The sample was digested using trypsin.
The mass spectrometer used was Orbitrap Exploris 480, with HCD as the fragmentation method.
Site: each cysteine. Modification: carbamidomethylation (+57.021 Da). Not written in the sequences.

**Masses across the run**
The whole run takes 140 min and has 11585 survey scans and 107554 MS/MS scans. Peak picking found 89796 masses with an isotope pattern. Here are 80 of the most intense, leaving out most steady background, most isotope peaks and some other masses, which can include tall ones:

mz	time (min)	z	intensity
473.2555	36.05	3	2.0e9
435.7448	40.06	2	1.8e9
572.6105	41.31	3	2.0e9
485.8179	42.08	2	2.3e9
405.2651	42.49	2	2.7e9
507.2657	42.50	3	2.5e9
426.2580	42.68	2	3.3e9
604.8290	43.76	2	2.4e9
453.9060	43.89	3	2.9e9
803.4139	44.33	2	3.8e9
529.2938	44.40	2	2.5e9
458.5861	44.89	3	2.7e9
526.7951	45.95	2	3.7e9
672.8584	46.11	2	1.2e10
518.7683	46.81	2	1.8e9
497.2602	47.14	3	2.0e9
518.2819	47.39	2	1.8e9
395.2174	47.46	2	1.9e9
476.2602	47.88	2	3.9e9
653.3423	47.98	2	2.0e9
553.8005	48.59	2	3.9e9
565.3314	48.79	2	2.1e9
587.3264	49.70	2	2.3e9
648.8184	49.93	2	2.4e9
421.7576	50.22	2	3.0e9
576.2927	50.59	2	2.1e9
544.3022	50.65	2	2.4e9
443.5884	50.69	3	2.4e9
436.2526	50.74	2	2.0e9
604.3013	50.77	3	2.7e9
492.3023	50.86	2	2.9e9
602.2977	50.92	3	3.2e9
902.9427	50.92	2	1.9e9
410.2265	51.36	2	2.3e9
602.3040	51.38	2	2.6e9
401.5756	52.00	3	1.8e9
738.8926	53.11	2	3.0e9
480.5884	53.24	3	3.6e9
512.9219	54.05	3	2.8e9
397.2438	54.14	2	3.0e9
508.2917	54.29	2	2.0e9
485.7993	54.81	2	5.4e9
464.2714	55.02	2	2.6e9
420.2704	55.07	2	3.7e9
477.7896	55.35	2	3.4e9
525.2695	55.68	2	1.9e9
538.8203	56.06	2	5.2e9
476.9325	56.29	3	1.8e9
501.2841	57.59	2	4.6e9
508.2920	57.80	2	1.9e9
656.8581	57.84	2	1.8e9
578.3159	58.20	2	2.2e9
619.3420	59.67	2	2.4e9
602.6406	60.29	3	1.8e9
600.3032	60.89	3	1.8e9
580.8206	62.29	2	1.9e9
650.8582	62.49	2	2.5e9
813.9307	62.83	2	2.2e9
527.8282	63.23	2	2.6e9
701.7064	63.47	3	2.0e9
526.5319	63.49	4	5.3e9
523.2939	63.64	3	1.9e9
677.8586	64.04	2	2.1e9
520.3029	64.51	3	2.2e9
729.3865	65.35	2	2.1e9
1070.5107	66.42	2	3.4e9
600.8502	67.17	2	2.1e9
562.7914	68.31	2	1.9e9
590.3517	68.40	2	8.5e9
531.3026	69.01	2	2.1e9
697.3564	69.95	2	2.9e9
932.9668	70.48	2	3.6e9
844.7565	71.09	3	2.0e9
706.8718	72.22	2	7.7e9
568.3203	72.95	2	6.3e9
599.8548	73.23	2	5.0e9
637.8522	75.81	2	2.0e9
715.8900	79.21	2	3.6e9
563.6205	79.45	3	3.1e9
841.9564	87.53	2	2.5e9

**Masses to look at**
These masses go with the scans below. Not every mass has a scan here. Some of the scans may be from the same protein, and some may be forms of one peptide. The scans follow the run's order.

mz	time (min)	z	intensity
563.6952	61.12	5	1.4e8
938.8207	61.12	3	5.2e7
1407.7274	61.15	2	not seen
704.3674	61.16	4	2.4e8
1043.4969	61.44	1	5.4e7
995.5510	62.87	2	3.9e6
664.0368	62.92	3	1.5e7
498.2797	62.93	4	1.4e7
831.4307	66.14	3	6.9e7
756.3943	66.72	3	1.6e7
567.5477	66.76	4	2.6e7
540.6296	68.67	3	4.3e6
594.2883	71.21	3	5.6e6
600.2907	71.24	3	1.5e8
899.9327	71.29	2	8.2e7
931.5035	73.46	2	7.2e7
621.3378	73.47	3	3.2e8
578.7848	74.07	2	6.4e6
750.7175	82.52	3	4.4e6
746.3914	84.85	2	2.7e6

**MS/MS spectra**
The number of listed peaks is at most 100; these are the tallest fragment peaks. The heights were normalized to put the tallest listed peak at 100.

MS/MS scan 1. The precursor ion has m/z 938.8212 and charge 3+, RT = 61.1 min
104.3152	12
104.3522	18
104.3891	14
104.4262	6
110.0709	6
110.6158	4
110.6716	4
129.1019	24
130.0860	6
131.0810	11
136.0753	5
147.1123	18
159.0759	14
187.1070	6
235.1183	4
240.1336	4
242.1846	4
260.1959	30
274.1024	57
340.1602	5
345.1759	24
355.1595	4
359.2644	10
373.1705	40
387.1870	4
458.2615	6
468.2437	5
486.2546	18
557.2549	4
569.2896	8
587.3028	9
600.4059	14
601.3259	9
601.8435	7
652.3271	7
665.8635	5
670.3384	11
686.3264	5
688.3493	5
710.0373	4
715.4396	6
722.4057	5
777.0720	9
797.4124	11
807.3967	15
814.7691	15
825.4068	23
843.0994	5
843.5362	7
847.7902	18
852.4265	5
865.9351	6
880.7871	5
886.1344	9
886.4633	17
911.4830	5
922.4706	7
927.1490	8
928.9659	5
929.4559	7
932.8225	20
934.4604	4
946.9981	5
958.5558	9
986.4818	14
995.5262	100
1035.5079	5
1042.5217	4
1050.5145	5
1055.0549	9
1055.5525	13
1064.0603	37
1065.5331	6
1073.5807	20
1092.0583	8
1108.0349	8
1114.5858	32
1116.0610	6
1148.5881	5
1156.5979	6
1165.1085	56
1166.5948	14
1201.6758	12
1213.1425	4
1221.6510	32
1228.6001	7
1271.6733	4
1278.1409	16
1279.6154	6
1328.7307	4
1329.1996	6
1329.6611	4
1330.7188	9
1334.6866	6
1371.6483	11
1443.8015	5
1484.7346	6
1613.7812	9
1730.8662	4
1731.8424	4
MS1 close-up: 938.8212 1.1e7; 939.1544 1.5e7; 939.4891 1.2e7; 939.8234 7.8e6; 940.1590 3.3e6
Peak labels:
y1 +K 147.11
y2 +L 260.20
y3 +V 359.26
y5 +QL 600.41
y6 +D 715.44
y7 +K 843.54
y8 +D 958.56
y9 +D 1073.58
y10 +K 1201.68
y11 +E 1330.72
y11++ 665.86
y12 +L 1443.80
y12++ 722.41
y16++ 911.48
y17++ +A 947.00
y18++ +P 995.53
y19++ +H 1064.06
y20++ +T 1114.59
y21++ +T 1165.11
y22++ +L 1221.65
y23+++ +V 847.79
y24+++ +D 886.13
b2 +SA 159.08
b3 +D 274.10
b4 +V 373.17
b5 +L 486.25
b6 +T 587.30
b7 +T 688.35
b8 +H 825.41
b9 +P 922.47
b11 +AG 1050.51
b14 +SYA 1371.65
b14++ 686.33
b15 +L 1484.73
b16 +E 1613.78
b16++ 807.40
b18++ +KD 928.97
b19++ +D 986.48
b21++ +KD 1108.03
b23++ +QL 1228.60
b24++ +V 1278.14
b25++ +L 1334.69
y1-H2O 129.10
y1-NH3 130.09
y2-H2O 242.18
y19-H2O++ 1055.05
y21-NH3++ 1156.60
y22-NH3++ 1213.14
b4-H2O 355.16
b5-H2O 468.24
b7-H2O 670.34
a2 131.08
a4 345.18
a5 458.26
a8 797.41
precursor-H2O+++ 932.82
internal-HP 235.12
internal-TTH 340.16
imm. H 110.07
imm. Y 136.08
y24+++ M+1 886.46
y19-H2O++ M+1 1055.55
Peptide candidates:
* SADVLTTHPAGSYALEKDDKDQLVLK: 99%

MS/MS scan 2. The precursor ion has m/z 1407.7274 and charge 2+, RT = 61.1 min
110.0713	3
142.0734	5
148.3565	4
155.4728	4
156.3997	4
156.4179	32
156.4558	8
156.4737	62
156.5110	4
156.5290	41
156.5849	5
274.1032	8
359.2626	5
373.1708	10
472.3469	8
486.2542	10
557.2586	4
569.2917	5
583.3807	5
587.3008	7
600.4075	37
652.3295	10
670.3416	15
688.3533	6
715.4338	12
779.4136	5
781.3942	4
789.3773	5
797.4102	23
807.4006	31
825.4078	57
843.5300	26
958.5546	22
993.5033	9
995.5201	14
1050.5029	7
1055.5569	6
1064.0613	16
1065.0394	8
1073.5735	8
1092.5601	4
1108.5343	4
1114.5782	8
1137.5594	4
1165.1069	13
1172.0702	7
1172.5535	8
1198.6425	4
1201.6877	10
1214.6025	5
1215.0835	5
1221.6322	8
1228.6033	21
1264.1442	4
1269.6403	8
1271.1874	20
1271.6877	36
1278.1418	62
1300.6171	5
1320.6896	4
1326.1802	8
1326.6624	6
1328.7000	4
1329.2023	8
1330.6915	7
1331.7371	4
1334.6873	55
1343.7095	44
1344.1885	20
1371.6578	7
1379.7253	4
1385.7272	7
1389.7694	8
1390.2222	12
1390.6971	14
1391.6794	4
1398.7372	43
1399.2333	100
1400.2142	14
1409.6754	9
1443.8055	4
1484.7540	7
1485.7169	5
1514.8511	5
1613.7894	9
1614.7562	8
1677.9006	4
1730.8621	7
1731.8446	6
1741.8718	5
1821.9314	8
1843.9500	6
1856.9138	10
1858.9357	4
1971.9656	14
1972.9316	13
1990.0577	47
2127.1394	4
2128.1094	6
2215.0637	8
Same neutral mass as scan 1, at another charge and at about the same time. The peaks in common include scan 1's y9, y10, y12, y18++, y19++, y20++, y21++ and y22++.
Peak labels:
y3 +VLK 359.26
y4 +L 472.35
y5 +Q 600.41
y6 +D 715.43
y7 +K 843.53
y8 +D 958.55
y9 +D 1073.57
y10 +K 1201.69
y12 +LE 1443.81
y13 +A 1514.85
y14 +Y 1677.90
y16 +GS 1821.93
y18 +PA 1990.06
y18++ 995.52
y19 +H 2127.14
y19++ 1064.06
y20++ +T 1114.58
y21++ +T 1165.11
y22++ +L 1221.63
y23++ +V 1271.19
y24++ +D 1328.70
b3 +SAD 274.10
b4 +V 373.17
b5 +L 486.25
b6 +T 587.30
b7 +T 688.35
b8 +H 825.41
b10 +PA 993.50
b11 +G 1050.50
b12 +S 1137.56
b13 +Y 1300.62
b14 +A 1371.66
b15 +L 1484.75
b16 +E 1613.79
b16++ 807.40
b17 +K 1741.87
b18 +D 1856.91
b19 +D 1971.97
b21 +KD 2215.06
b22++ +Q 1172.07
b23++ +L 1228.60
b24++ +V 1278.14
b25++ +L 1334.69
y5-NH3 583.38
y9-H2O 1055.56
b6-H2O 569.29
b7-H2O 670.34
b24-NH3++ 1269.64
b25-NH3++ 1326.18
precursor-H2O++ 1398.74
precursor-NH3++ 1399.23
imm. H 110.07
y23++ M+1 1271.69
y24++ M+1 1329.20
Peptide candidates:
* SADVLTTHPAGSYALEKDDKDQLVLK: 99%

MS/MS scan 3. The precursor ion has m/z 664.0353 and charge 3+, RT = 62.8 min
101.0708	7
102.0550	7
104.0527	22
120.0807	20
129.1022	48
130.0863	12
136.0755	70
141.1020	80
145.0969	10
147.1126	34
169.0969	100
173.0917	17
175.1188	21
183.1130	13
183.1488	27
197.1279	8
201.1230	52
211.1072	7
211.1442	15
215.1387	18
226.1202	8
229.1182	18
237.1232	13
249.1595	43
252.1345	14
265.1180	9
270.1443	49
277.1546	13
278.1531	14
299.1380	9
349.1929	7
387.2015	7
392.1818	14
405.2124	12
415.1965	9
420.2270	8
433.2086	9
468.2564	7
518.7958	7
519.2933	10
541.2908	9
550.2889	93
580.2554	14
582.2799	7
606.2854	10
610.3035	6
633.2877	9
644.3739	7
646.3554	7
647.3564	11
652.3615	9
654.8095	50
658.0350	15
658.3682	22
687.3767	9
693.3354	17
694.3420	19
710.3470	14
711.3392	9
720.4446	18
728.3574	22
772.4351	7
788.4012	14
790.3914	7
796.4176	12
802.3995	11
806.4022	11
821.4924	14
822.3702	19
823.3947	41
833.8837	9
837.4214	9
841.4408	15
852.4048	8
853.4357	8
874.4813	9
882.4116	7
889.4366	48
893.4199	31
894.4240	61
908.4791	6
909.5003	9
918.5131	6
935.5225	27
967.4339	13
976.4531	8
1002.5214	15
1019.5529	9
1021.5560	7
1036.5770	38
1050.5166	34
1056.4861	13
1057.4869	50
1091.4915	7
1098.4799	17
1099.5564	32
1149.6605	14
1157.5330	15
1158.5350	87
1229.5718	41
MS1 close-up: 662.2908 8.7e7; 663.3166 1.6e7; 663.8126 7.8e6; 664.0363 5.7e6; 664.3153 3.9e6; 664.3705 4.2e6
Peak labels:
y1 +K 147.11
y6 720.44
y7 +T 821.49
y8 +N 935.52
y9 +T 1036.58
y9++ 518.80
y10 +L 1149.66
y15++ 874.48
b6 728.36
b7 +I 841.44
y1-H2O 129.10
y1-NH3 130.09
y8-NH3 918.51
y9-NH3 1019.55
b6-H2O 710.35
b6-NH3 711.34
b9-H2O++ 519.29
a1 102.06
a2 215.14
precursor-H2O+++ 658.04
precursor-NH3+++ 658.37
imm. Q 101.07
imm. F 120.08
Peptide candidates:
* ELKDQNILTNTGLFQKK: 99%
Likely co-fragmented peptide: EVPLSDAEQAIR, 2+, precursor 664.35. Ions: y1 175.12, b2 229.12, y6 687.38, y7 802.40, y8 889.44, y9 1002.52

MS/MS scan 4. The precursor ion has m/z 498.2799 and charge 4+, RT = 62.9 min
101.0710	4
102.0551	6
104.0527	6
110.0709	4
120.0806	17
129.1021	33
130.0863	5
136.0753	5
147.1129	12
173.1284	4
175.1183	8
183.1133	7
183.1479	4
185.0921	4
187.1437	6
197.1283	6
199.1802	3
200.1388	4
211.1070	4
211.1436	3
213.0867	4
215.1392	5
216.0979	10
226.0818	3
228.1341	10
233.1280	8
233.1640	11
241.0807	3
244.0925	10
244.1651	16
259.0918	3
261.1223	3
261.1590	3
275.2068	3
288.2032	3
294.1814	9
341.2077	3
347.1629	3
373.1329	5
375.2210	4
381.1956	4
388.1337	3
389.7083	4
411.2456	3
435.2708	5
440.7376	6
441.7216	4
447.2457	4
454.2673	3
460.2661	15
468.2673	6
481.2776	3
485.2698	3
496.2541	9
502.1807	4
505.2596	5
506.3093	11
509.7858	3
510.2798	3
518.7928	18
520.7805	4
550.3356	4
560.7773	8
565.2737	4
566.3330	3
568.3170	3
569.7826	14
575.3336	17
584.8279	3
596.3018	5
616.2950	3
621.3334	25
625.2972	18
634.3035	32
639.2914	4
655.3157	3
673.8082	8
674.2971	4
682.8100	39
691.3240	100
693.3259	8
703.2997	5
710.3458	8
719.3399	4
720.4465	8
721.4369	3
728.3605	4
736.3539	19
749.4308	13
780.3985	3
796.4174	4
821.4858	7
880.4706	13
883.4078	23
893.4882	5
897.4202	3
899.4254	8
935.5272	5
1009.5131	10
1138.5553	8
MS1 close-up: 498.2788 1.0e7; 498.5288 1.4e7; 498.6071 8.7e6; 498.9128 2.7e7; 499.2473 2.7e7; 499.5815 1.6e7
Same neutral mass as scan 3, in a different charge state and at about the same time. Shared peaks include scan 3's b6, y1, y6, y7, y8 and y9++.
Peak labels:
y1 +K 147.11
y2 +K 275.21
y4 +FQ 550.34
y6 +GL 720.45
y7 +T 821.49
y7++ 411.25
y8 +N 935.53
y8++ 468.27
y9++ +T 518.79
y10++ +L 575.33
b6 728.36
y1-H2O 129.10
y1-NH3 130.09
y9-H2O++ 509.79
y9-NH3++ 510.28
y10-H2O++ 566.33
b5-H2O 596.30
b6-H2O 710.35
a1 102.06
a2 215.14
imm. Q 101.07
imm. F 120.08
Peptide candidates:
* ELKDQNILTNTGLFQKK: 99%
Likely co-fragmented peptide: INEEEMKDAFLR, 3+, precursor 498.91. Ions: y1 175.12, b2 228.13, y2 288.20, y3 435.27, y4 506.31, y5 621.33, y6 749.43, y7 880.47, y8 1009.51, y9 1138.56

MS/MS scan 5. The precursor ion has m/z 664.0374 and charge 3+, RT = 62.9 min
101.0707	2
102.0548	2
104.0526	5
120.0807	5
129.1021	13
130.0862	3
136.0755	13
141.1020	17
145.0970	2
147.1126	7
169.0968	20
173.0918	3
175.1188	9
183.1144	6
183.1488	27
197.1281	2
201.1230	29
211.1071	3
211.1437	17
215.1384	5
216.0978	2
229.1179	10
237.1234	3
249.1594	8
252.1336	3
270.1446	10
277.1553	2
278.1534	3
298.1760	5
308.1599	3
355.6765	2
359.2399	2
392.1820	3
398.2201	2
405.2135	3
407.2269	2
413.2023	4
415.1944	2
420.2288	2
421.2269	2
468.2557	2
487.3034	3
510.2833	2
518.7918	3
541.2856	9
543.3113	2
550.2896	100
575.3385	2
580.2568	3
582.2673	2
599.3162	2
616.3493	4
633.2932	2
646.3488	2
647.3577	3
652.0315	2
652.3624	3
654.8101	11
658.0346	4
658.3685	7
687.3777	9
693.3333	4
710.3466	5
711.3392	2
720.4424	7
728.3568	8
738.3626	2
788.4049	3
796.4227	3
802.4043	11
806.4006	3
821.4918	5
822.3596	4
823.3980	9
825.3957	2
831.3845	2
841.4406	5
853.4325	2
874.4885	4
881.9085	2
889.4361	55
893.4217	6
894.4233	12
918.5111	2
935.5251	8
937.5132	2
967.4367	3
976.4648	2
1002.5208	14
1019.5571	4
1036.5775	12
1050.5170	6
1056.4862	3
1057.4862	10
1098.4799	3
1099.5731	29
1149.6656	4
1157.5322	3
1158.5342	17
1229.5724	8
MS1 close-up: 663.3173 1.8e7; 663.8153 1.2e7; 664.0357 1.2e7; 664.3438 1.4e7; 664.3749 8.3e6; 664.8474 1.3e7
Same neutral mass as scan 4, at another charge and at about the same time. Shared peaks include scan 4's b6, y1, y6, y7, y8, y9++ and y10++.
Peak labels:
y1 +K 147.11
y6 720.44
y7 +T 821.49
y8 +N 935.53
y9 +T 1036.58
y9++ 518.79
y10 +L 1149.67
y10++ 575.34
y15++ 874.49
b6 728.36
b7 +I 841.44
b7++ 421.23
y1-H2O 129.10
y1-NH3 130.09
y8-NH3 918.51
y9-NH3 1019.56
y9-NH3++ 510.28
b6-H2O 710.35
b6-NH3 711.34
b6-H2O++ 355.68
b8-NH3 937.51
a1 102.05
a2 215.14
precursor-H2O+++ 658.03
precursor-NH3+++ 658.37
imm. Q 101.07
imm. F 120.08
Peptide candidates:
* ELKDQNILTNTGLFQKK: 90%
Likely co-fragmented peptide: EVPLSDAEQAIR, 2+, precursor 664.35. Ions: y1 175.12, b2 229.12, y3 359.24, y6 687.38, y7 802.40, y8 889.44, y9 1002.52, y10 1099.57

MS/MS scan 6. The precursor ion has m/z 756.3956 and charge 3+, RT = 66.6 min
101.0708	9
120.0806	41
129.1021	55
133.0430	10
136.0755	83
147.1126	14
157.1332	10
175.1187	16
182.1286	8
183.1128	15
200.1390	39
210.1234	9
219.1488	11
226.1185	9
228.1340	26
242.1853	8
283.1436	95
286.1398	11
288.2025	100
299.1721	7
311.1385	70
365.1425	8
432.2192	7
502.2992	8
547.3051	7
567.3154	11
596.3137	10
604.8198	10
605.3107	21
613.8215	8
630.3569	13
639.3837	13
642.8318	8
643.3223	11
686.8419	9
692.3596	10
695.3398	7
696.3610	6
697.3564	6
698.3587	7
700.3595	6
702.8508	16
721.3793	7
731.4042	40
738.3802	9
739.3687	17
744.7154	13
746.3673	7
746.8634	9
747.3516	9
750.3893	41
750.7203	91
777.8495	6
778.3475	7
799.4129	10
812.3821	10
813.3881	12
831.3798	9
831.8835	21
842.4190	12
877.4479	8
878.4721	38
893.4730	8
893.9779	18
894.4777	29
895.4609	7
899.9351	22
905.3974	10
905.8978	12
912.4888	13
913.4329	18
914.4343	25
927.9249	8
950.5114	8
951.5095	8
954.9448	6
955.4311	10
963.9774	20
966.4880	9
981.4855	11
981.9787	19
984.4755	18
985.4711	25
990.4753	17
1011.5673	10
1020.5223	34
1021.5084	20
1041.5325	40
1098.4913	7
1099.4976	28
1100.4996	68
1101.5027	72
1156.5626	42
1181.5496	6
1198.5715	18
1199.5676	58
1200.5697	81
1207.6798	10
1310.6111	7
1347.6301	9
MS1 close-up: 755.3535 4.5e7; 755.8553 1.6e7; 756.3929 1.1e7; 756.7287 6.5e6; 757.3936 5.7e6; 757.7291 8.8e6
Peak labels:
y1 +R 175.12
y2 +I 288.20
y4 +VD 502.30
y5 +Q 630.36
y6 +T 731.40
y7 +F 878.47
y8 +Y 1041.53
y9 +D 1156.56
y10++ +K 642.83
y14++ 842.42
y15++ +D 899.94
y16++ +K 963.98
y17++ +L 1020.52
b2 +QV 228.13
b11++ 613.82
b2-H2O 210.12
b5-NH3 567.32
b7-H2O 738.38
b9-NH3 966.49
b10-H2O++ 547.31
b11-H2O++ 604.82
b11-NH3++ 605.31
b12-NH3++ 686.84
b17-H2O++ 981.49
b17-NH3++ 981.98
a1 101.07
a2 200.14
precursor-H2O+++ 750.39
precursor-NH3+++ 750.72
internal-LK 242.19
internal-YF-CO 283.14
internal-GDI 286.14
internal-YF 311.14
imm. F 120.08
imm. Y 136.08
Peptide candidates:
* QVLKDGDINKDYFTQVDIR: 99%
Likely co-fragmented peptide: GSCPVVLCPPGAGIK, 2+, precursor 756.39. Ions: y1 147.11, y7 639.38, y8 799.41, y10 1011.57, y12 1207.68

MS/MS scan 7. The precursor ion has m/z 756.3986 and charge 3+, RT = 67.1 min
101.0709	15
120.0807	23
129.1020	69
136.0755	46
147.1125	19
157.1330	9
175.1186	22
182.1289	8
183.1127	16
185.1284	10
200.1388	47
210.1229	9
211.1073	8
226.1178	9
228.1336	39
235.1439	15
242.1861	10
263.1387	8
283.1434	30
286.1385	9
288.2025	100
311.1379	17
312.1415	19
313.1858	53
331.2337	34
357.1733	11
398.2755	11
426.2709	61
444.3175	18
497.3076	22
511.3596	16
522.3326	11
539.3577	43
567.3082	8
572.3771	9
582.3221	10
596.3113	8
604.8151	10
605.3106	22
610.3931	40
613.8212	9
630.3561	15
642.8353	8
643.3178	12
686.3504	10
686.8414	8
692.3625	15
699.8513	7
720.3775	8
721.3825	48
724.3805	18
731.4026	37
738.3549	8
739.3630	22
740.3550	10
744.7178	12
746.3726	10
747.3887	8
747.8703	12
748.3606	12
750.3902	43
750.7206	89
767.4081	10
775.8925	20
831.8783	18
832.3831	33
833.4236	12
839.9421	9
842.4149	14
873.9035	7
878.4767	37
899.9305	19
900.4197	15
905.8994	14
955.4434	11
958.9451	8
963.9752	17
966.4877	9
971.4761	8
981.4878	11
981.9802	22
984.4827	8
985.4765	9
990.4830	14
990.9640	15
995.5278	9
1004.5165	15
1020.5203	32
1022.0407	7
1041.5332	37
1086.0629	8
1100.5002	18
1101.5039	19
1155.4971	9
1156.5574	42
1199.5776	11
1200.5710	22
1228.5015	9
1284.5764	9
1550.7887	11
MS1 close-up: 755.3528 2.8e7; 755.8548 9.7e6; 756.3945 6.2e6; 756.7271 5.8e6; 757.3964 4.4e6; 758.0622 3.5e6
The same precursor as scan 6 and at about the same time. Shared peaks include scan 6's y7, y8, y9, y10++, y14++, y15++, y16++ and y17++.
Peak labels:
y1 +R 175.12
y2 +I 288.20
y5 +QVD 630.36
y6 +T 731.40
y7 +F 878.48
y8 +Y 1041.53
y9 +D 1156.56
y10++ +K 642.84
y11++ +N 699.85
y14++ +GDI 842.41
y15++ +D 899.93
y16++ +K 963.98
y17++ +L 1020.52
b2 +QV 228.13
b11++ 613.82
b17++ 990.48
y12-H2O++ 747.39
b2-H2O 210.12
b2-NH3 211.11
b5-NH3 567.31
b7-NH3 739.36
b9-NH3 966.49
b11-H2O++ 604.82
b11-NH3++ 605.31
b12-H2O++ 686.35
b12-NH3++ 686.84
b17-H2O++ 981.49
b17-NH3++ 981.98
a1 101.07
a2 200.14
precursor-H2O+++ 750.39
precursor-NH3+++ 750.72
internal-LK 242.19
internal-YF-CO 283.14
internal-GDI 286.14
internal-YF 311.14
imm. F 120.08
imm. Y 136.08
Peptide candidates:
* QVLKDGDINKDYFTQVDIR: 90%

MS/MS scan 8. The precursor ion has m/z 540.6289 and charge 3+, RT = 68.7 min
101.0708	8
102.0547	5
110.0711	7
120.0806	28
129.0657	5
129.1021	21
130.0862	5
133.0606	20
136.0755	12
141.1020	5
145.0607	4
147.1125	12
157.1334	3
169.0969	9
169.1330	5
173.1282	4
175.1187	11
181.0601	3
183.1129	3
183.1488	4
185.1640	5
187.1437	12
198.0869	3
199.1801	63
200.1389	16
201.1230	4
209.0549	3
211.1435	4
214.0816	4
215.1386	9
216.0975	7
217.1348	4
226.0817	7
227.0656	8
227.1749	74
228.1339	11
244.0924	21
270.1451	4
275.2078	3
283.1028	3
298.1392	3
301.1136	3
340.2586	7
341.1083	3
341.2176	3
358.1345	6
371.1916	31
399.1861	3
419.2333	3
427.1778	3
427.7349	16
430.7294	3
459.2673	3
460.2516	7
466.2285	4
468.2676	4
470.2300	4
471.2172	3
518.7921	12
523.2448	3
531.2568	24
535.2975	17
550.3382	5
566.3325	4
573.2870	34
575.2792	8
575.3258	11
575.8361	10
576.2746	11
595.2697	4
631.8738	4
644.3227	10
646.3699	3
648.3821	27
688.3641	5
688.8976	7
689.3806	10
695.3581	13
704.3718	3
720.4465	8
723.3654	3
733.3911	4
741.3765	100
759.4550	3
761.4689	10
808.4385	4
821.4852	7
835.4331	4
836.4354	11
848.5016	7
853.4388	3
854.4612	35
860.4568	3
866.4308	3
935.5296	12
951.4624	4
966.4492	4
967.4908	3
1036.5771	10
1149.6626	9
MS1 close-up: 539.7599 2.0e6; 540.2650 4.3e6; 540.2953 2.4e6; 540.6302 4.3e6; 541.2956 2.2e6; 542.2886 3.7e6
Against scan 3, this peptide measures about 370.22 Da lighter. Recurring here: that scan's y1, y6, y7, y8, y9, y9++ and y10. Shifted by that mass: that scan's b6 to 358.13 (b3 here), b7 to 471.22 (b4 here).
Peak labels:
y1 +K 147.11
y2 +K 275.21
y4 +FQ 550.34
y6 +GL 720.45
y7 +T 821.49
y8 +N 935.53
y8++ 468.27
y9 +T 1036.58
y9++ 518.79
y10 +L 1149.66
y11++ +I 631.87
y12++ +N 688.90
b2 +DQ 244.09
b3 +N 358.13
b4 +I 471.22
y1-H2O 129.10
y1-NH3 130.09
y8-H2O++ 459.27
y10-H2O++ 566.33
b2-H2O 226.08
b2-NH3 227.07
b3-NH3 341.11
a2 216.10
imm. Q 101.07
imm. F 120.08
Peptide candidates:
* DQNILTNTGLFQKK: 99%
Likely co-fragmented peptide: GSSSLINFVR, 2+, precursor 540.30. Ions: b2 145.06, y1 175.12, y4 535.30, y5 648.38, y6 761.47, y7 848.50

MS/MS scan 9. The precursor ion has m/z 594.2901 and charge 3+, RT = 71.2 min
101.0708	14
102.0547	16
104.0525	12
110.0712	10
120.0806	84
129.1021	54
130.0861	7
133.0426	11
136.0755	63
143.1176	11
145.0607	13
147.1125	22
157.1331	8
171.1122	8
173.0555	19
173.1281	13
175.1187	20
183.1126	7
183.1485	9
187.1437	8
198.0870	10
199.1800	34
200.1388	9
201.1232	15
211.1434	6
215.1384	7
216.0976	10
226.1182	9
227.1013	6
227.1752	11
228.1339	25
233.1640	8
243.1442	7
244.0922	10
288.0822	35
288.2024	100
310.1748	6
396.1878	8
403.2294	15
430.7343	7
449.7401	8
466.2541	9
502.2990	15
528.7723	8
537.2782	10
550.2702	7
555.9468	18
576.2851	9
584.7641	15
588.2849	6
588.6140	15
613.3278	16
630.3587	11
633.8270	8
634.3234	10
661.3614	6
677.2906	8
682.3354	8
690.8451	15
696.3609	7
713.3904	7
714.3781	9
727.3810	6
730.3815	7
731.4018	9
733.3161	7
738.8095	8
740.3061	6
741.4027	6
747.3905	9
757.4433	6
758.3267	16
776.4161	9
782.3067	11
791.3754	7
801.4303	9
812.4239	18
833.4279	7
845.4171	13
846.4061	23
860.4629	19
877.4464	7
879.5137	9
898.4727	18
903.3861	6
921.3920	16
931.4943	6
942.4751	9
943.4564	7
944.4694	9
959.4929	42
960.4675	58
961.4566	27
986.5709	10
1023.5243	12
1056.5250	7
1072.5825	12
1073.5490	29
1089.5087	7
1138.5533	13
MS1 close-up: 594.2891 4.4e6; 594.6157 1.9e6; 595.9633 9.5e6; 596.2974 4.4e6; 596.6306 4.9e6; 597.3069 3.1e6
Compared with scan 6, the neutral mass is about 486.32 Da lighter. Recurring here: scan 6's y1, y2, y4 and y5.
Peak labels:
y1 +R 175.12
y2 +I 288.20
y3 +D 403.23
y4 +V 502.30
y5 +Q 630.36
y6 +T[-18.0106] 713.39
y7 +F 860.46
y7++ 430.73
y8 +Y 1023.52
y9 +D 1138.55
y10++ +K 633.83
y11++ +N 690.85
y12++ +I 747.39
y14+++ +GD 555.95
b2 +DG 173.06
b3 +D 288.08
b7 758.33
b8 +Y 921.39
y5-NH3 613.33
y6-NH3 696.36
y11-NH3++ 682.34
b8-H2O 903.39
b13-NH3++ 738.81
a2 145.06
precursor-H2O+++ 588.28
precursor-NH3+++ 588.61
imm. Q 101.07
imm. F 120.08
imm. Y 136.08
y10++ M+1 634.32
Peptide candidates:
* DGDINKDYFT[-18.0106]QVDIR: 75%

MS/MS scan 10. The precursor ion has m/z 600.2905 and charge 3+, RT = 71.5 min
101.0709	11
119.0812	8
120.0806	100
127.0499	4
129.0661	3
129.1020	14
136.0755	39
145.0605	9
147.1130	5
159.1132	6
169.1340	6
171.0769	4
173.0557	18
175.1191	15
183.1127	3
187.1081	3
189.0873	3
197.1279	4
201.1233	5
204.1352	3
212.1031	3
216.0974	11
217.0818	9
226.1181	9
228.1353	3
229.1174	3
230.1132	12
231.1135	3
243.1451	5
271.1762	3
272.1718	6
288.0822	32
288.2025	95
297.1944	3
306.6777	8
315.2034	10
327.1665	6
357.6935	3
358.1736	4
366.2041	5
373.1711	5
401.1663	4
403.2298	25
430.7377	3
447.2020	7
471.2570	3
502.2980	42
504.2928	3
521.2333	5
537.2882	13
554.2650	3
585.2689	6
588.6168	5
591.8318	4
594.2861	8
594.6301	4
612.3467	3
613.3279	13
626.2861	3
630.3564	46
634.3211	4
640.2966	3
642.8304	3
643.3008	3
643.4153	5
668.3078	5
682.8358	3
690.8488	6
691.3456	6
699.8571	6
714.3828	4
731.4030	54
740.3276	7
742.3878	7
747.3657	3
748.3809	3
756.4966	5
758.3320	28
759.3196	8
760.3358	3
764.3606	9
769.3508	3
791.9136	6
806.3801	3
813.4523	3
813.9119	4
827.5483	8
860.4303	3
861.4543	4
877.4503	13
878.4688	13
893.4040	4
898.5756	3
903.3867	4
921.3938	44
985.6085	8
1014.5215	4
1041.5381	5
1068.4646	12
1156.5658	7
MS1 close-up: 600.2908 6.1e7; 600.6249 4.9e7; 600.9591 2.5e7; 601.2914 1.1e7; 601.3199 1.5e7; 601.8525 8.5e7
Compared with scan 6, the neutral mass is about 468.32 Da lighter. Shared peaks include scan 6's y2, y4, y5, y6, y7, y8, y9 and y10++.
Peak labels:
y1 +R 175.12
y2 +I 288.20
y3 +D 403.23
y4 +V 502.30
y5 +Q 630.36
y6 +T 731.40
y6++ 366.20
y7 +F 878.47
y8 +Y 1041.54
y9 +D 1156.57
y10++ +K 642.83
y11++ +N 699.86
y13++ +DI 813.91
b2 +DG 173.06
b3 +D 288.08
b4 +I 401.17
b6 +NK 643.30
b7 +D 758.33
b8 +Y 921.39
b9 +F 1068.46
y2-NH3 271.18
y5-H2O 612.35
y5-NH3 613.33
y5-H2O++ 306.68
y6-NH3 714.38
y6-NH3++ 357.69
y7-NH3 861.45
y7-H2O++ 430.74
y10-NH3++ 634.32
y11-H2O++ 690.85
y11-NH3++ 691.35
b7-H2O 740.33
b8-H2O 903.39
a2 145.06
a4 373.17
a8 893.40
precursor-H2O+++ 594.29
internal-DI-CO 201.12
internal-TQ-H2O 212.10
internal-IN 228.14
internal-DI 229.12
internal-TQ 230.11
internal-NK 243.15
internal-NKD 358.17
internal-DINK 471.26
internal-NKDY 521.23
imm. Q 101.07
imm. F 120.08
imm. Y 136.08
Peptide candidates:
* DGDINKDYFTQVDIR: 99%
Likely co-fragmented peptide: TNSAALAQILAK, 2+, precursor 600.85. Ions: y1 147.11, b2 216.10, y6 643.42, y7 756.50, y9 898.58, y10 985.61

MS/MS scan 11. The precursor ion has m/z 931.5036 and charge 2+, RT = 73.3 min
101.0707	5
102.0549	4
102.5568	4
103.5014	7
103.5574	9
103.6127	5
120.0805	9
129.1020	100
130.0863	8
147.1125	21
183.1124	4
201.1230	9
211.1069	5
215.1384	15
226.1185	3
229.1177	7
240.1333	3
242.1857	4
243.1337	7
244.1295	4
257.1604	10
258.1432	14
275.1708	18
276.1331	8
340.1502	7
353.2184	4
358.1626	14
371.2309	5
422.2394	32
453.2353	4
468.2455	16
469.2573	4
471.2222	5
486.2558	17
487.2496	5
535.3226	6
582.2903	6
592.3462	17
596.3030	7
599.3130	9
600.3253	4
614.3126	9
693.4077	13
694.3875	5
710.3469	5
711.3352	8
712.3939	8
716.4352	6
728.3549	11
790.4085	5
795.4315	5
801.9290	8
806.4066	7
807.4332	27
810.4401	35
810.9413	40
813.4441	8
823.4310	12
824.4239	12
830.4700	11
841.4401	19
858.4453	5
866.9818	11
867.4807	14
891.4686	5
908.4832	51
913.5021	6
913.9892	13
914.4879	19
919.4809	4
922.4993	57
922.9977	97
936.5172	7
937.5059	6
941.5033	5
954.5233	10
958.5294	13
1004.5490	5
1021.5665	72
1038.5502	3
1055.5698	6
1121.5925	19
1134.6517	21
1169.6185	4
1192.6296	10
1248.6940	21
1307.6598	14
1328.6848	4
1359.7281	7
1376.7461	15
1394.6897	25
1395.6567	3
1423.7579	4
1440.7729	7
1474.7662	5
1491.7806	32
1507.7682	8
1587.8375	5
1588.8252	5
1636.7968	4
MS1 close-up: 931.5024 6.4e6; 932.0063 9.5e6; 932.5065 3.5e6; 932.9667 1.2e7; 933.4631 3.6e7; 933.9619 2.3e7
Compared with scan 3, the neutral mass is about 128.09 Da lighter. The peaks in common include that scan's b6, b7 and y1. Moved by the same mass, divided by the ion's charge: that scan's y6 to 592.35 (y5 here), y8 to 807.43 (y7 here), y9 to 908.48 (y8 here), y10 to 1021.57 (y9 here), y15++ to 810.44 (y14++ here).
Peak labels:
y1 +K 147.11
y2 +Q 275.17
y3 +F 422.24
y4 +L 535.32
y5 +G 592.35
y7 +NT 807.43
y8 +T 908.48
y9 +L 1021.57
y10 +I 1134.65
y11 +N 1248.69
y12 +Q 1376.75
y13 +D 1491.78
y14++ +K 810.44
y15++ +L 866.98
b2 +EL 243.13
b3 +K 371.23
b4 +D 486.26
b5 +Q 614.31
b6 +N 728.35
b7 +I 841.44
b8 +L 954.52
b9 +T 1055.57
b10 +N 1169.62
b13 +TGL 1440.77
b14 +F 1587.84
b15++ +Q 858.45
y1-H2O 129.10
y1-NH3 130.09
y2-H2O 257.16
y2-NH3 258.14
y7-NH3 790.41
y9-NH3 1004.55
y12-NH3 1359.73
y14-NH3++ 801.93
b3-H2O 353.22
b4-H2O 468.25
b5-H2O 596.30
b6-H2O 710.35
b6-NH3 711.34
b7-H2O 823.43
b8-H2O 936.52
b8-NH3 937.51
b8-NH3++ 469.26
b9-NH3 1038.55
a1 102.05
a2 215.14
a7 813.44
precursor-H2O++ 922.50
precursor-NH3++ 923.00
internal-LK 242.19
internal-KD 244.13
internal-FQ 276.13
internal-DQNI 471.22
imm. Q 101.07
imm. F 120.08
y14++ M+1 810.94
y15++ M+1 867.48
Peptide candidates:
* ELKDQNILTNTGLFQK: 99%

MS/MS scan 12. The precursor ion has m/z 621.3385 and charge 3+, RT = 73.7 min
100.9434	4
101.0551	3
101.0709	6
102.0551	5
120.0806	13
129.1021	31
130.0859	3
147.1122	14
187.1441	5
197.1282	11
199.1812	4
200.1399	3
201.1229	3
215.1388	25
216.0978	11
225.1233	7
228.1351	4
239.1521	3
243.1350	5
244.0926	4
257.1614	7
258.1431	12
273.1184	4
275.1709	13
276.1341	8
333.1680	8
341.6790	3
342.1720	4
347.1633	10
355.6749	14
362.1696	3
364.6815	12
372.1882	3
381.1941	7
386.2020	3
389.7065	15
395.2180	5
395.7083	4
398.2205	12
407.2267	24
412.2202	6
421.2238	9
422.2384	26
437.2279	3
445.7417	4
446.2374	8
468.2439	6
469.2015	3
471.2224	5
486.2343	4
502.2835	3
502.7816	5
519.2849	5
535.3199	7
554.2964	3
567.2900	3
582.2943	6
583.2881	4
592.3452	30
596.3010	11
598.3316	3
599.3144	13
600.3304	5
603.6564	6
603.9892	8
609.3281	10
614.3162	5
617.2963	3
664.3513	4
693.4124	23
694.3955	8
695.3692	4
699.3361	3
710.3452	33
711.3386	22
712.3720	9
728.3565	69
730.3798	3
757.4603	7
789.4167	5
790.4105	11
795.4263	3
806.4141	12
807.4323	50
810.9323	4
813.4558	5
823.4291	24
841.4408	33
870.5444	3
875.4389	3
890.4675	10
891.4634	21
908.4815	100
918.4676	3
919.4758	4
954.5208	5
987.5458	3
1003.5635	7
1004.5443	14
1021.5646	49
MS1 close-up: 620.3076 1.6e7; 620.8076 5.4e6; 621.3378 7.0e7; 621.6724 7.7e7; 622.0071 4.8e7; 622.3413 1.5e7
The same neutral mass as scan 11, in a different charge state and at about the same time. Recurring here: that scan's y1, y2, y3, y4, y5, y7, y8 and y9.
Peak labels:
y1 +K 147.11
y2 +Q 275.17
y3 +F 422.24
y4 +L 535.32
y5 +G 592.35
y7 +NT 807.43
y8 +T 908.48
y9 +L 1021.56
b2 +EL 243.14
b5 +KDQ 614.32
b6 +N 728.36
b6++ 364.68
b7 +I 841.44
b7++ 421.22
b8 +L 954.52
b12++ 664.35
y1-H2O 129.10
y1-NH3 130.09
y2-H2O 257.16
y2-NH3 258.14
y7-H2O 789.42
y7-NH3 790.41
y7-H2O++ 395.22
y7-NH3++ 395.71
y8-H2O 890.47
y8-NH3 891.46
y8-H2O++ 445.74
y9-H2O 1003.56
y9-NH3 1004.54
y9-H2O++ 502.28
b2-H2O 225.12
b4-H2O 468.24
b5-H2O 596.30
b6-H2O 710.35
b6-H2O++ 355.67
b7-H2O 823.43
b7-H2O++ 412.22
b9-H2O++ 519.28
b13-NH3++ 712.37
a1 102.06
a2 215.14
internal-NI-CO 200.14
internal-TN 216.10
internal-NI 228.14
internal-DQ 244.09
internal-NTG 273.12
internal-FQ 276.13
internal-KDQ 372.19
internal-NTGL 386.20
internal-GLFQ 446.24
internal-DQNI 471.22
imm. Q 101.07
imm. F 120.08
Peptide candidates:
* ELKDQNILTNTGLFQK: 99%

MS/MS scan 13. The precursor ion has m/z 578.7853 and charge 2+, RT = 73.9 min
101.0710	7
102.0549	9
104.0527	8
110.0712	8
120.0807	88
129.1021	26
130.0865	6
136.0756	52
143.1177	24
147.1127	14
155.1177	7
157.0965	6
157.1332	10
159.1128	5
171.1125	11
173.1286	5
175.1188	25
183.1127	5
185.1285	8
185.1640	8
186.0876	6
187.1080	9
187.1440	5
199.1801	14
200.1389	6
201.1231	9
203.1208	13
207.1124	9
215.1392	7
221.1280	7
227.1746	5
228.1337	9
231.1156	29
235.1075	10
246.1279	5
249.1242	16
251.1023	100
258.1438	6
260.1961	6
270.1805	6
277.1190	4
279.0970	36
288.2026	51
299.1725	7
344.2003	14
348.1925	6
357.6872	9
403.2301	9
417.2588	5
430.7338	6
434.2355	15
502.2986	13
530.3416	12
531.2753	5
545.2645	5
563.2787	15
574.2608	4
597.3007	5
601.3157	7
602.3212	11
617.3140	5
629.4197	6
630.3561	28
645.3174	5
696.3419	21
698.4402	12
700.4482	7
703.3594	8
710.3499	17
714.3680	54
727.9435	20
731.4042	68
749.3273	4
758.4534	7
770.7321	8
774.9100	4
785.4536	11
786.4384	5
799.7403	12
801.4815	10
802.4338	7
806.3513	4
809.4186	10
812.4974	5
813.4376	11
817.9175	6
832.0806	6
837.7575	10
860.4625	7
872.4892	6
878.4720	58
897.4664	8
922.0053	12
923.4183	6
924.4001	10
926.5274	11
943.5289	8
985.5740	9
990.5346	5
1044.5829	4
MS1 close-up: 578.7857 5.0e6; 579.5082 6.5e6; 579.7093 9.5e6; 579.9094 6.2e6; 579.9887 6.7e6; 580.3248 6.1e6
Against scan 10, the neutral mass is about 642.29 Da lighter. The peaks in common include scan 10's y1, y2, y3, y4, y5, y6 and y7. Moved by the same mass: scan 10's b8 to 279.10 (b2 here).
Peak labels:
y1 +R 175.12
y2 +I 288.20
y3 +D 403.23
y4 +V 502.30
y5 +Q 630.36
y6 +T 731.40
y7 +F 878.47
b2 +DY 279.10
y7-H2O 860.46
y7-H2O++ 430.73
a2 251.10
internal-QV-CO 200.14
internal-FT-CO 221.13
internal-QV 228.13
internal-FT 249.12
imm. Q 101.07
imm. F 120.08
imm. Y 136.08
Peptide candidates:
* DYFTQVDIR: 99%
Likely co-fragmented peptide: DKGCIAYDVFESATR, 3+, precursor 577.94. Ions: y4 434.24, y5 563.28, b5 574.26, y6 710.35, y7 809.42

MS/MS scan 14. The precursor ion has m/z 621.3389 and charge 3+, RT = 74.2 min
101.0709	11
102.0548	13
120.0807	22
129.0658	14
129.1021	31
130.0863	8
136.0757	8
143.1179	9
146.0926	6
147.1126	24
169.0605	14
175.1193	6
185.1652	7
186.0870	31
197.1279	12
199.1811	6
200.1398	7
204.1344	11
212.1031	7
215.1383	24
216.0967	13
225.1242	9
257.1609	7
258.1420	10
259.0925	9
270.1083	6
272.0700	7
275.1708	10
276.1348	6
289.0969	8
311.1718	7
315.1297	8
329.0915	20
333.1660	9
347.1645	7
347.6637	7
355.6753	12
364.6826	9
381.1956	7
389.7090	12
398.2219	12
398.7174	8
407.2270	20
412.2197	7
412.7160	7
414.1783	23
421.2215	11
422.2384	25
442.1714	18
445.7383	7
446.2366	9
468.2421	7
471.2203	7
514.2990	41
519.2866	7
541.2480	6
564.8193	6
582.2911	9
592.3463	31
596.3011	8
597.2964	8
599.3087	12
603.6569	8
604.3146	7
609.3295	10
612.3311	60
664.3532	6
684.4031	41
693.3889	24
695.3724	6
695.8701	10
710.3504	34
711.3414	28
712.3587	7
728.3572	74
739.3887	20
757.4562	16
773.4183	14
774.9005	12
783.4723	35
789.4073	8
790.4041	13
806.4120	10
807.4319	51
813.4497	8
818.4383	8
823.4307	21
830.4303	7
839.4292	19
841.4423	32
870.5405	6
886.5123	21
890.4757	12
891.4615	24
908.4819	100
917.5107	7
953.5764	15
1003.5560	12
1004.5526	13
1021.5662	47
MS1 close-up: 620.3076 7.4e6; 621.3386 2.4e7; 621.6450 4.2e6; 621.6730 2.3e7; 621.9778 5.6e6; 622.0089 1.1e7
Same precursor as scan 12 and at about the same time. The peaks in common include that scan's b12++, y1, y2, y3, y5, y7, y8 and y9.
Peak labels:
y1 +K 147.11
y2 +Q 275.17
y3 +F 422.24
y5 +GL 592.35
y6 +T 693.39
y7 +N 807.43
y8 +T 908.48
y9 +L 1021.57
b6 728.36
b6++ 364.68
b7 +I 841.44
b7++ 421.22
b12++ 664.35
y1-H2O 129.10
y1-NH3 130.09
y2-H2O 257.16
y2-NH3 258.14
y7-NH3 790.40
y8-H2O 890.48
y8-NH3 891.46
y8-H2O++ 445.74
y8-NH3++ 446.24
y9-H2O 1003.56
y9-NH3 1004.55
b2-H2O 225.12
b4-H2O 468.24
b5-H2O 596.30
b5-NH3 597.30
b6-H2O 710.35
b6-H2O++ 355.68
b7-H2O 823.43
b7-H2O++ 412.22
b7-NH3++ 412.72
b9-H2O++ 519.29
a1 102.05
a2 215.14
a7 813.45
internal-TN 216.10
internal-FQ 276.13
internal-DQNI 471.22
imm. Q 101.07
imm. F 120.08
Peptide candidates:
* ELKDQNILTNTGLFQK: 99%

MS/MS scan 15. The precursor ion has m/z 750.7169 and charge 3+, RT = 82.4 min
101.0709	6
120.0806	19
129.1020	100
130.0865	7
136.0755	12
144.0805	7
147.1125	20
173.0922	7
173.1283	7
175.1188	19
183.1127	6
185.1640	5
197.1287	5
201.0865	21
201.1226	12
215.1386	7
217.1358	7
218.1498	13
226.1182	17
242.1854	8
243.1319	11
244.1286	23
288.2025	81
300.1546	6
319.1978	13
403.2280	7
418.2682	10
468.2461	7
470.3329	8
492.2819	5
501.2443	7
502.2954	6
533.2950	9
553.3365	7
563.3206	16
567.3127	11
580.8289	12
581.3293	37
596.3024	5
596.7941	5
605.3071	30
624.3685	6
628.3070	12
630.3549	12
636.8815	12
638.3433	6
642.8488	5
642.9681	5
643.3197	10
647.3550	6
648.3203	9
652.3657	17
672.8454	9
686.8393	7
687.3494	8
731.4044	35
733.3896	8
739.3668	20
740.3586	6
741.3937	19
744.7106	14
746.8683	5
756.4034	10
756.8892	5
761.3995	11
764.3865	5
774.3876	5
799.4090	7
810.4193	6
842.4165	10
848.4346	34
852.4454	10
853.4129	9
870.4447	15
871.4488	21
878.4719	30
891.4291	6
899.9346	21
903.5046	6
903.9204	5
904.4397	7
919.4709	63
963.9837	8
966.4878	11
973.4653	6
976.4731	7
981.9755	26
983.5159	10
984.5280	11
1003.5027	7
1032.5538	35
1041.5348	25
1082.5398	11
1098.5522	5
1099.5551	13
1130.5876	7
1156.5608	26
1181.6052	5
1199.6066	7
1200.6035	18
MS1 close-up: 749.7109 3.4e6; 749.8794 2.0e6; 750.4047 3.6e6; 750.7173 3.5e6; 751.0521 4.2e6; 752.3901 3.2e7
Against scan 6, the neutral mass is about 17.04 Da lighter. Shared peaks include scan 6's y5, y6, y7, y8, y9, y14++, y15++ and y16++. Moved by the same mass, divided by the ion's charge: that scan's b11++ to 605.31.
Peak labels:
y1 +R 175.12
y2 +I 288.20
y3 +D 403.23
y4 +V 502.30
y5 +Q 630.35
y6 +T 731.40
y7 +F 878.47
y8 +Y 1041.53
y9 +D 1156.56
y14++ 842.42
y15++ +D 899.93
y16++ +K 963.98
b5 567.31
b7 +GD 739.37
b8 +I 852.45
b9 +N 966.49
b11++ +KD 605.31
b12++ +Y 686.84
b17++ 981.98
b11-H2O++ 596.30
b11-NH3++ 596.79
b17-NH3++ 973.47
a2 183.11
precursor-H2O+++ 744.71
imm. Q 101.07
imm. F 120.08
imm. Y 136.08
Peptide candidates:
* [-17.0265]-QVLKDGDINKDYFTQVDIR: 99%

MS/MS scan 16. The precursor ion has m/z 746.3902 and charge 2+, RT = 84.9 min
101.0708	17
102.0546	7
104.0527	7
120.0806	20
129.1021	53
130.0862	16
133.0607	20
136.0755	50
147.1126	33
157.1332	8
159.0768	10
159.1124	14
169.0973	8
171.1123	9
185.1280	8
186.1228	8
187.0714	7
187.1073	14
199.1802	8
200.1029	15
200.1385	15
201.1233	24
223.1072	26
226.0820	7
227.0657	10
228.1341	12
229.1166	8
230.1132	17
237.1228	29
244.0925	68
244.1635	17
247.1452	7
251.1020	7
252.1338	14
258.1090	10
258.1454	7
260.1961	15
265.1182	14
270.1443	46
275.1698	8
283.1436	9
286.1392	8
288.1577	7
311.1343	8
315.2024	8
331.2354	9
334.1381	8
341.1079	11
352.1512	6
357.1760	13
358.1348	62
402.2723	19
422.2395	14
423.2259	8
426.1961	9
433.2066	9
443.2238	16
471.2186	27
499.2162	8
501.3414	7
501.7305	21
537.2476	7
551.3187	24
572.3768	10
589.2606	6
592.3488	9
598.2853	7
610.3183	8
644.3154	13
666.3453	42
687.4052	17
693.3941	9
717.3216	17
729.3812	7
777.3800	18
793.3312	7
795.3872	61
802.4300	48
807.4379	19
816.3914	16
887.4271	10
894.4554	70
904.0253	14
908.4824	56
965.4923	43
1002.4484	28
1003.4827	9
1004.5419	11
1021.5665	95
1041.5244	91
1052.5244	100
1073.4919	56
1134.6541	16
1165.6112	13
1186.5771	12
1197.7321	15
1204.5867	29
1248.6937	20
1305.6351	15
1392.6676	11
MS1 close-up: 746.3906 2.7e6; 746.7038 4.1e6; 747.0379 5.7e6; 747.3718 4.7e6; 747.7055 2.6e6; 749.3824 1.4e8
Against scan 8, the neutral mass is about 128.10 Da lighter. The peaks in common include that scan's b2, b3, b4 and y1. Moved by the same mass: scan 8's y4 to 422.24 (y3 here), y6 to 592.35 (y5 here), y7 to 693.39 (y6 here), y8 to 807.44 (y7 here), y9 to 908.48 (y8 here).
Peak labels:
y1 +K 147.11
y2 +Q 275.17
y3 +F 422.24
y5 +GL 592.35
y6 +T 693.39
y7 +N 807.44
y8 +T 908.48
y9 +L 1021.57
y10 +I 1134.65
y11 +N 1248.69
b2 +DQ 244.09
b3 +N 358.13
b4 +I 471.22
y1-H2O 129.10
y1-NH3 130.09
y2-NH3 258.15
y9-NH3 1004.54
b2-H2O 226.08
b2-NH3 227.07
b3-NH3 341.11
a4 443.22
imm. Q 101.07
imm. F 120.08
Peptide candidates:
* DQNILTNTGLFQK: 99%
Likely co-fragmented peptide: MKAEEQVADAISYDDAVAALK, 3+, precursor 746.70. Ions: y2 260.20, y3 331.24, y4 402.27, y5 501.34, y6 572.38, b5 589.26, y7 687.41, b6 717.32, y8 802.43, b7 816.39, b8 887.43, y9 965.49, b9 1002.45, y10 1052.52, b10 1073.49, y11 1165.61, b11 1186.58

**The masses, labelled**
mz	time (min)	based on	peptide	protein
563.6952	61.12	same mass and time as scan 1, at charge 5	SADVLTTHPAGSYALEKDDKDQLVLK	Chromosome partition protein Smc (A0AAQ0LMA8)
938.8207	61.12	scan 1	SADVLTTHPAGSYALEKDDKDQLVLK	Chromosome partition protein Smc (A0AAQ0LMA8)
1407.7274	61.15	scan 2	SADVLTTHPAGSYALEKDDKDQLVLK	Chromosome partition protein Smc (A0AAQ0LMA8)
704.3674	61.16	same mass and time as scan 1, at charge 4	SADVLTTHPAGSYALEKDDKDQLVLK	Chromosome partition protein Smc (A0AAQ0LMA8)
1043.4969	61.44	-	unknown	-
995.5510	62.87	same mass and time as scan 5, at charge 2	ELKDQNILTNTGLFQKK	Chromosome partition protein Smc (A0AAQ0LMA8)
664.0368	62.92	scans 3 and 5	ELKDQNILTNTGLFQKK	Chromosome partition protein Smc (A0AAQ0LMA8)
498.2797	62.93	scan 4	ELKDQNILTNTGLFQKK	Chromosome partition protein Smc (A0AAQ0LMA8)
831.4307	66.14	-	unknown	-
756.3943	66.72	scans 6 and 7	QVLKDGDINKDYFTQVDIR	Chromosome partition protein Smc (A0AAQ0LMA8)
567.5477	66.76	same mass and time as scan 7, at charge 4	QVLKDGDINKDYFTQVDIR	Chromosome partition protein Smc (A0AAQ0LMA8)
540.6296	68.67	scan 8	DQNILTNTGLFQKK	Chromosome partition protein Smc (A0AAQ0LMA8)
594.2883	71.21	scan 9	DGDINKDYFT[-18.0106]QVDIR (uncertain)	Chromosome partition protein Smc (A0AAQ0LMA8), if the peptide is right
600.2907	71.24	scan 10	DGDINKDYFTQVDIR	Chromosome partition protein Smc (A0AAQ0LMA8)
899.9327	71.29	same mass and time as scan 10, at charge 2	DGDINKDYFTQVDIR	Chromosome partition protein Smc (A0AAQ0LMA8)
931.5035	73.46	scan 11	ELKDQNILTNTGLFQK	Chromosome partition protein Smc (A0AAQ0LMA8)
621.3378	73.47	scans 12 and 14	ELKDQNILTNTGLFQK	Chromosome partition protein Smc (A0AAQ0LMA8)
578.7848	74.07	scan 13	DYFTQVDIR	Chromosome partition protein Smc (A0AAQ0LMA8)
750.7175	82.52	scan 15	[-17.0265]-QVLKDGDINKDYFTQVDIR	Chromosome partition protein Smc (A0AAQ0LMA8)
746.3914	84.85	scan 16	DQNILTNTGLFQK	Chromosome partition protein Smc (A0AAQ0LMA8)

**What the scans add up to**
- Scans 1, 2, 3, 4, 5, 6, 7, 8, 10, 11, 12, 13, 14, 15 and 16: 8 peptides of Chromosome partition protein Smc (DWX27_11250, A0AAQ0LMA8, Bacteroides intestinalis). These scans cover residues 202-237 and 248-273 of its 292 residues. Scan 9 may belong here too.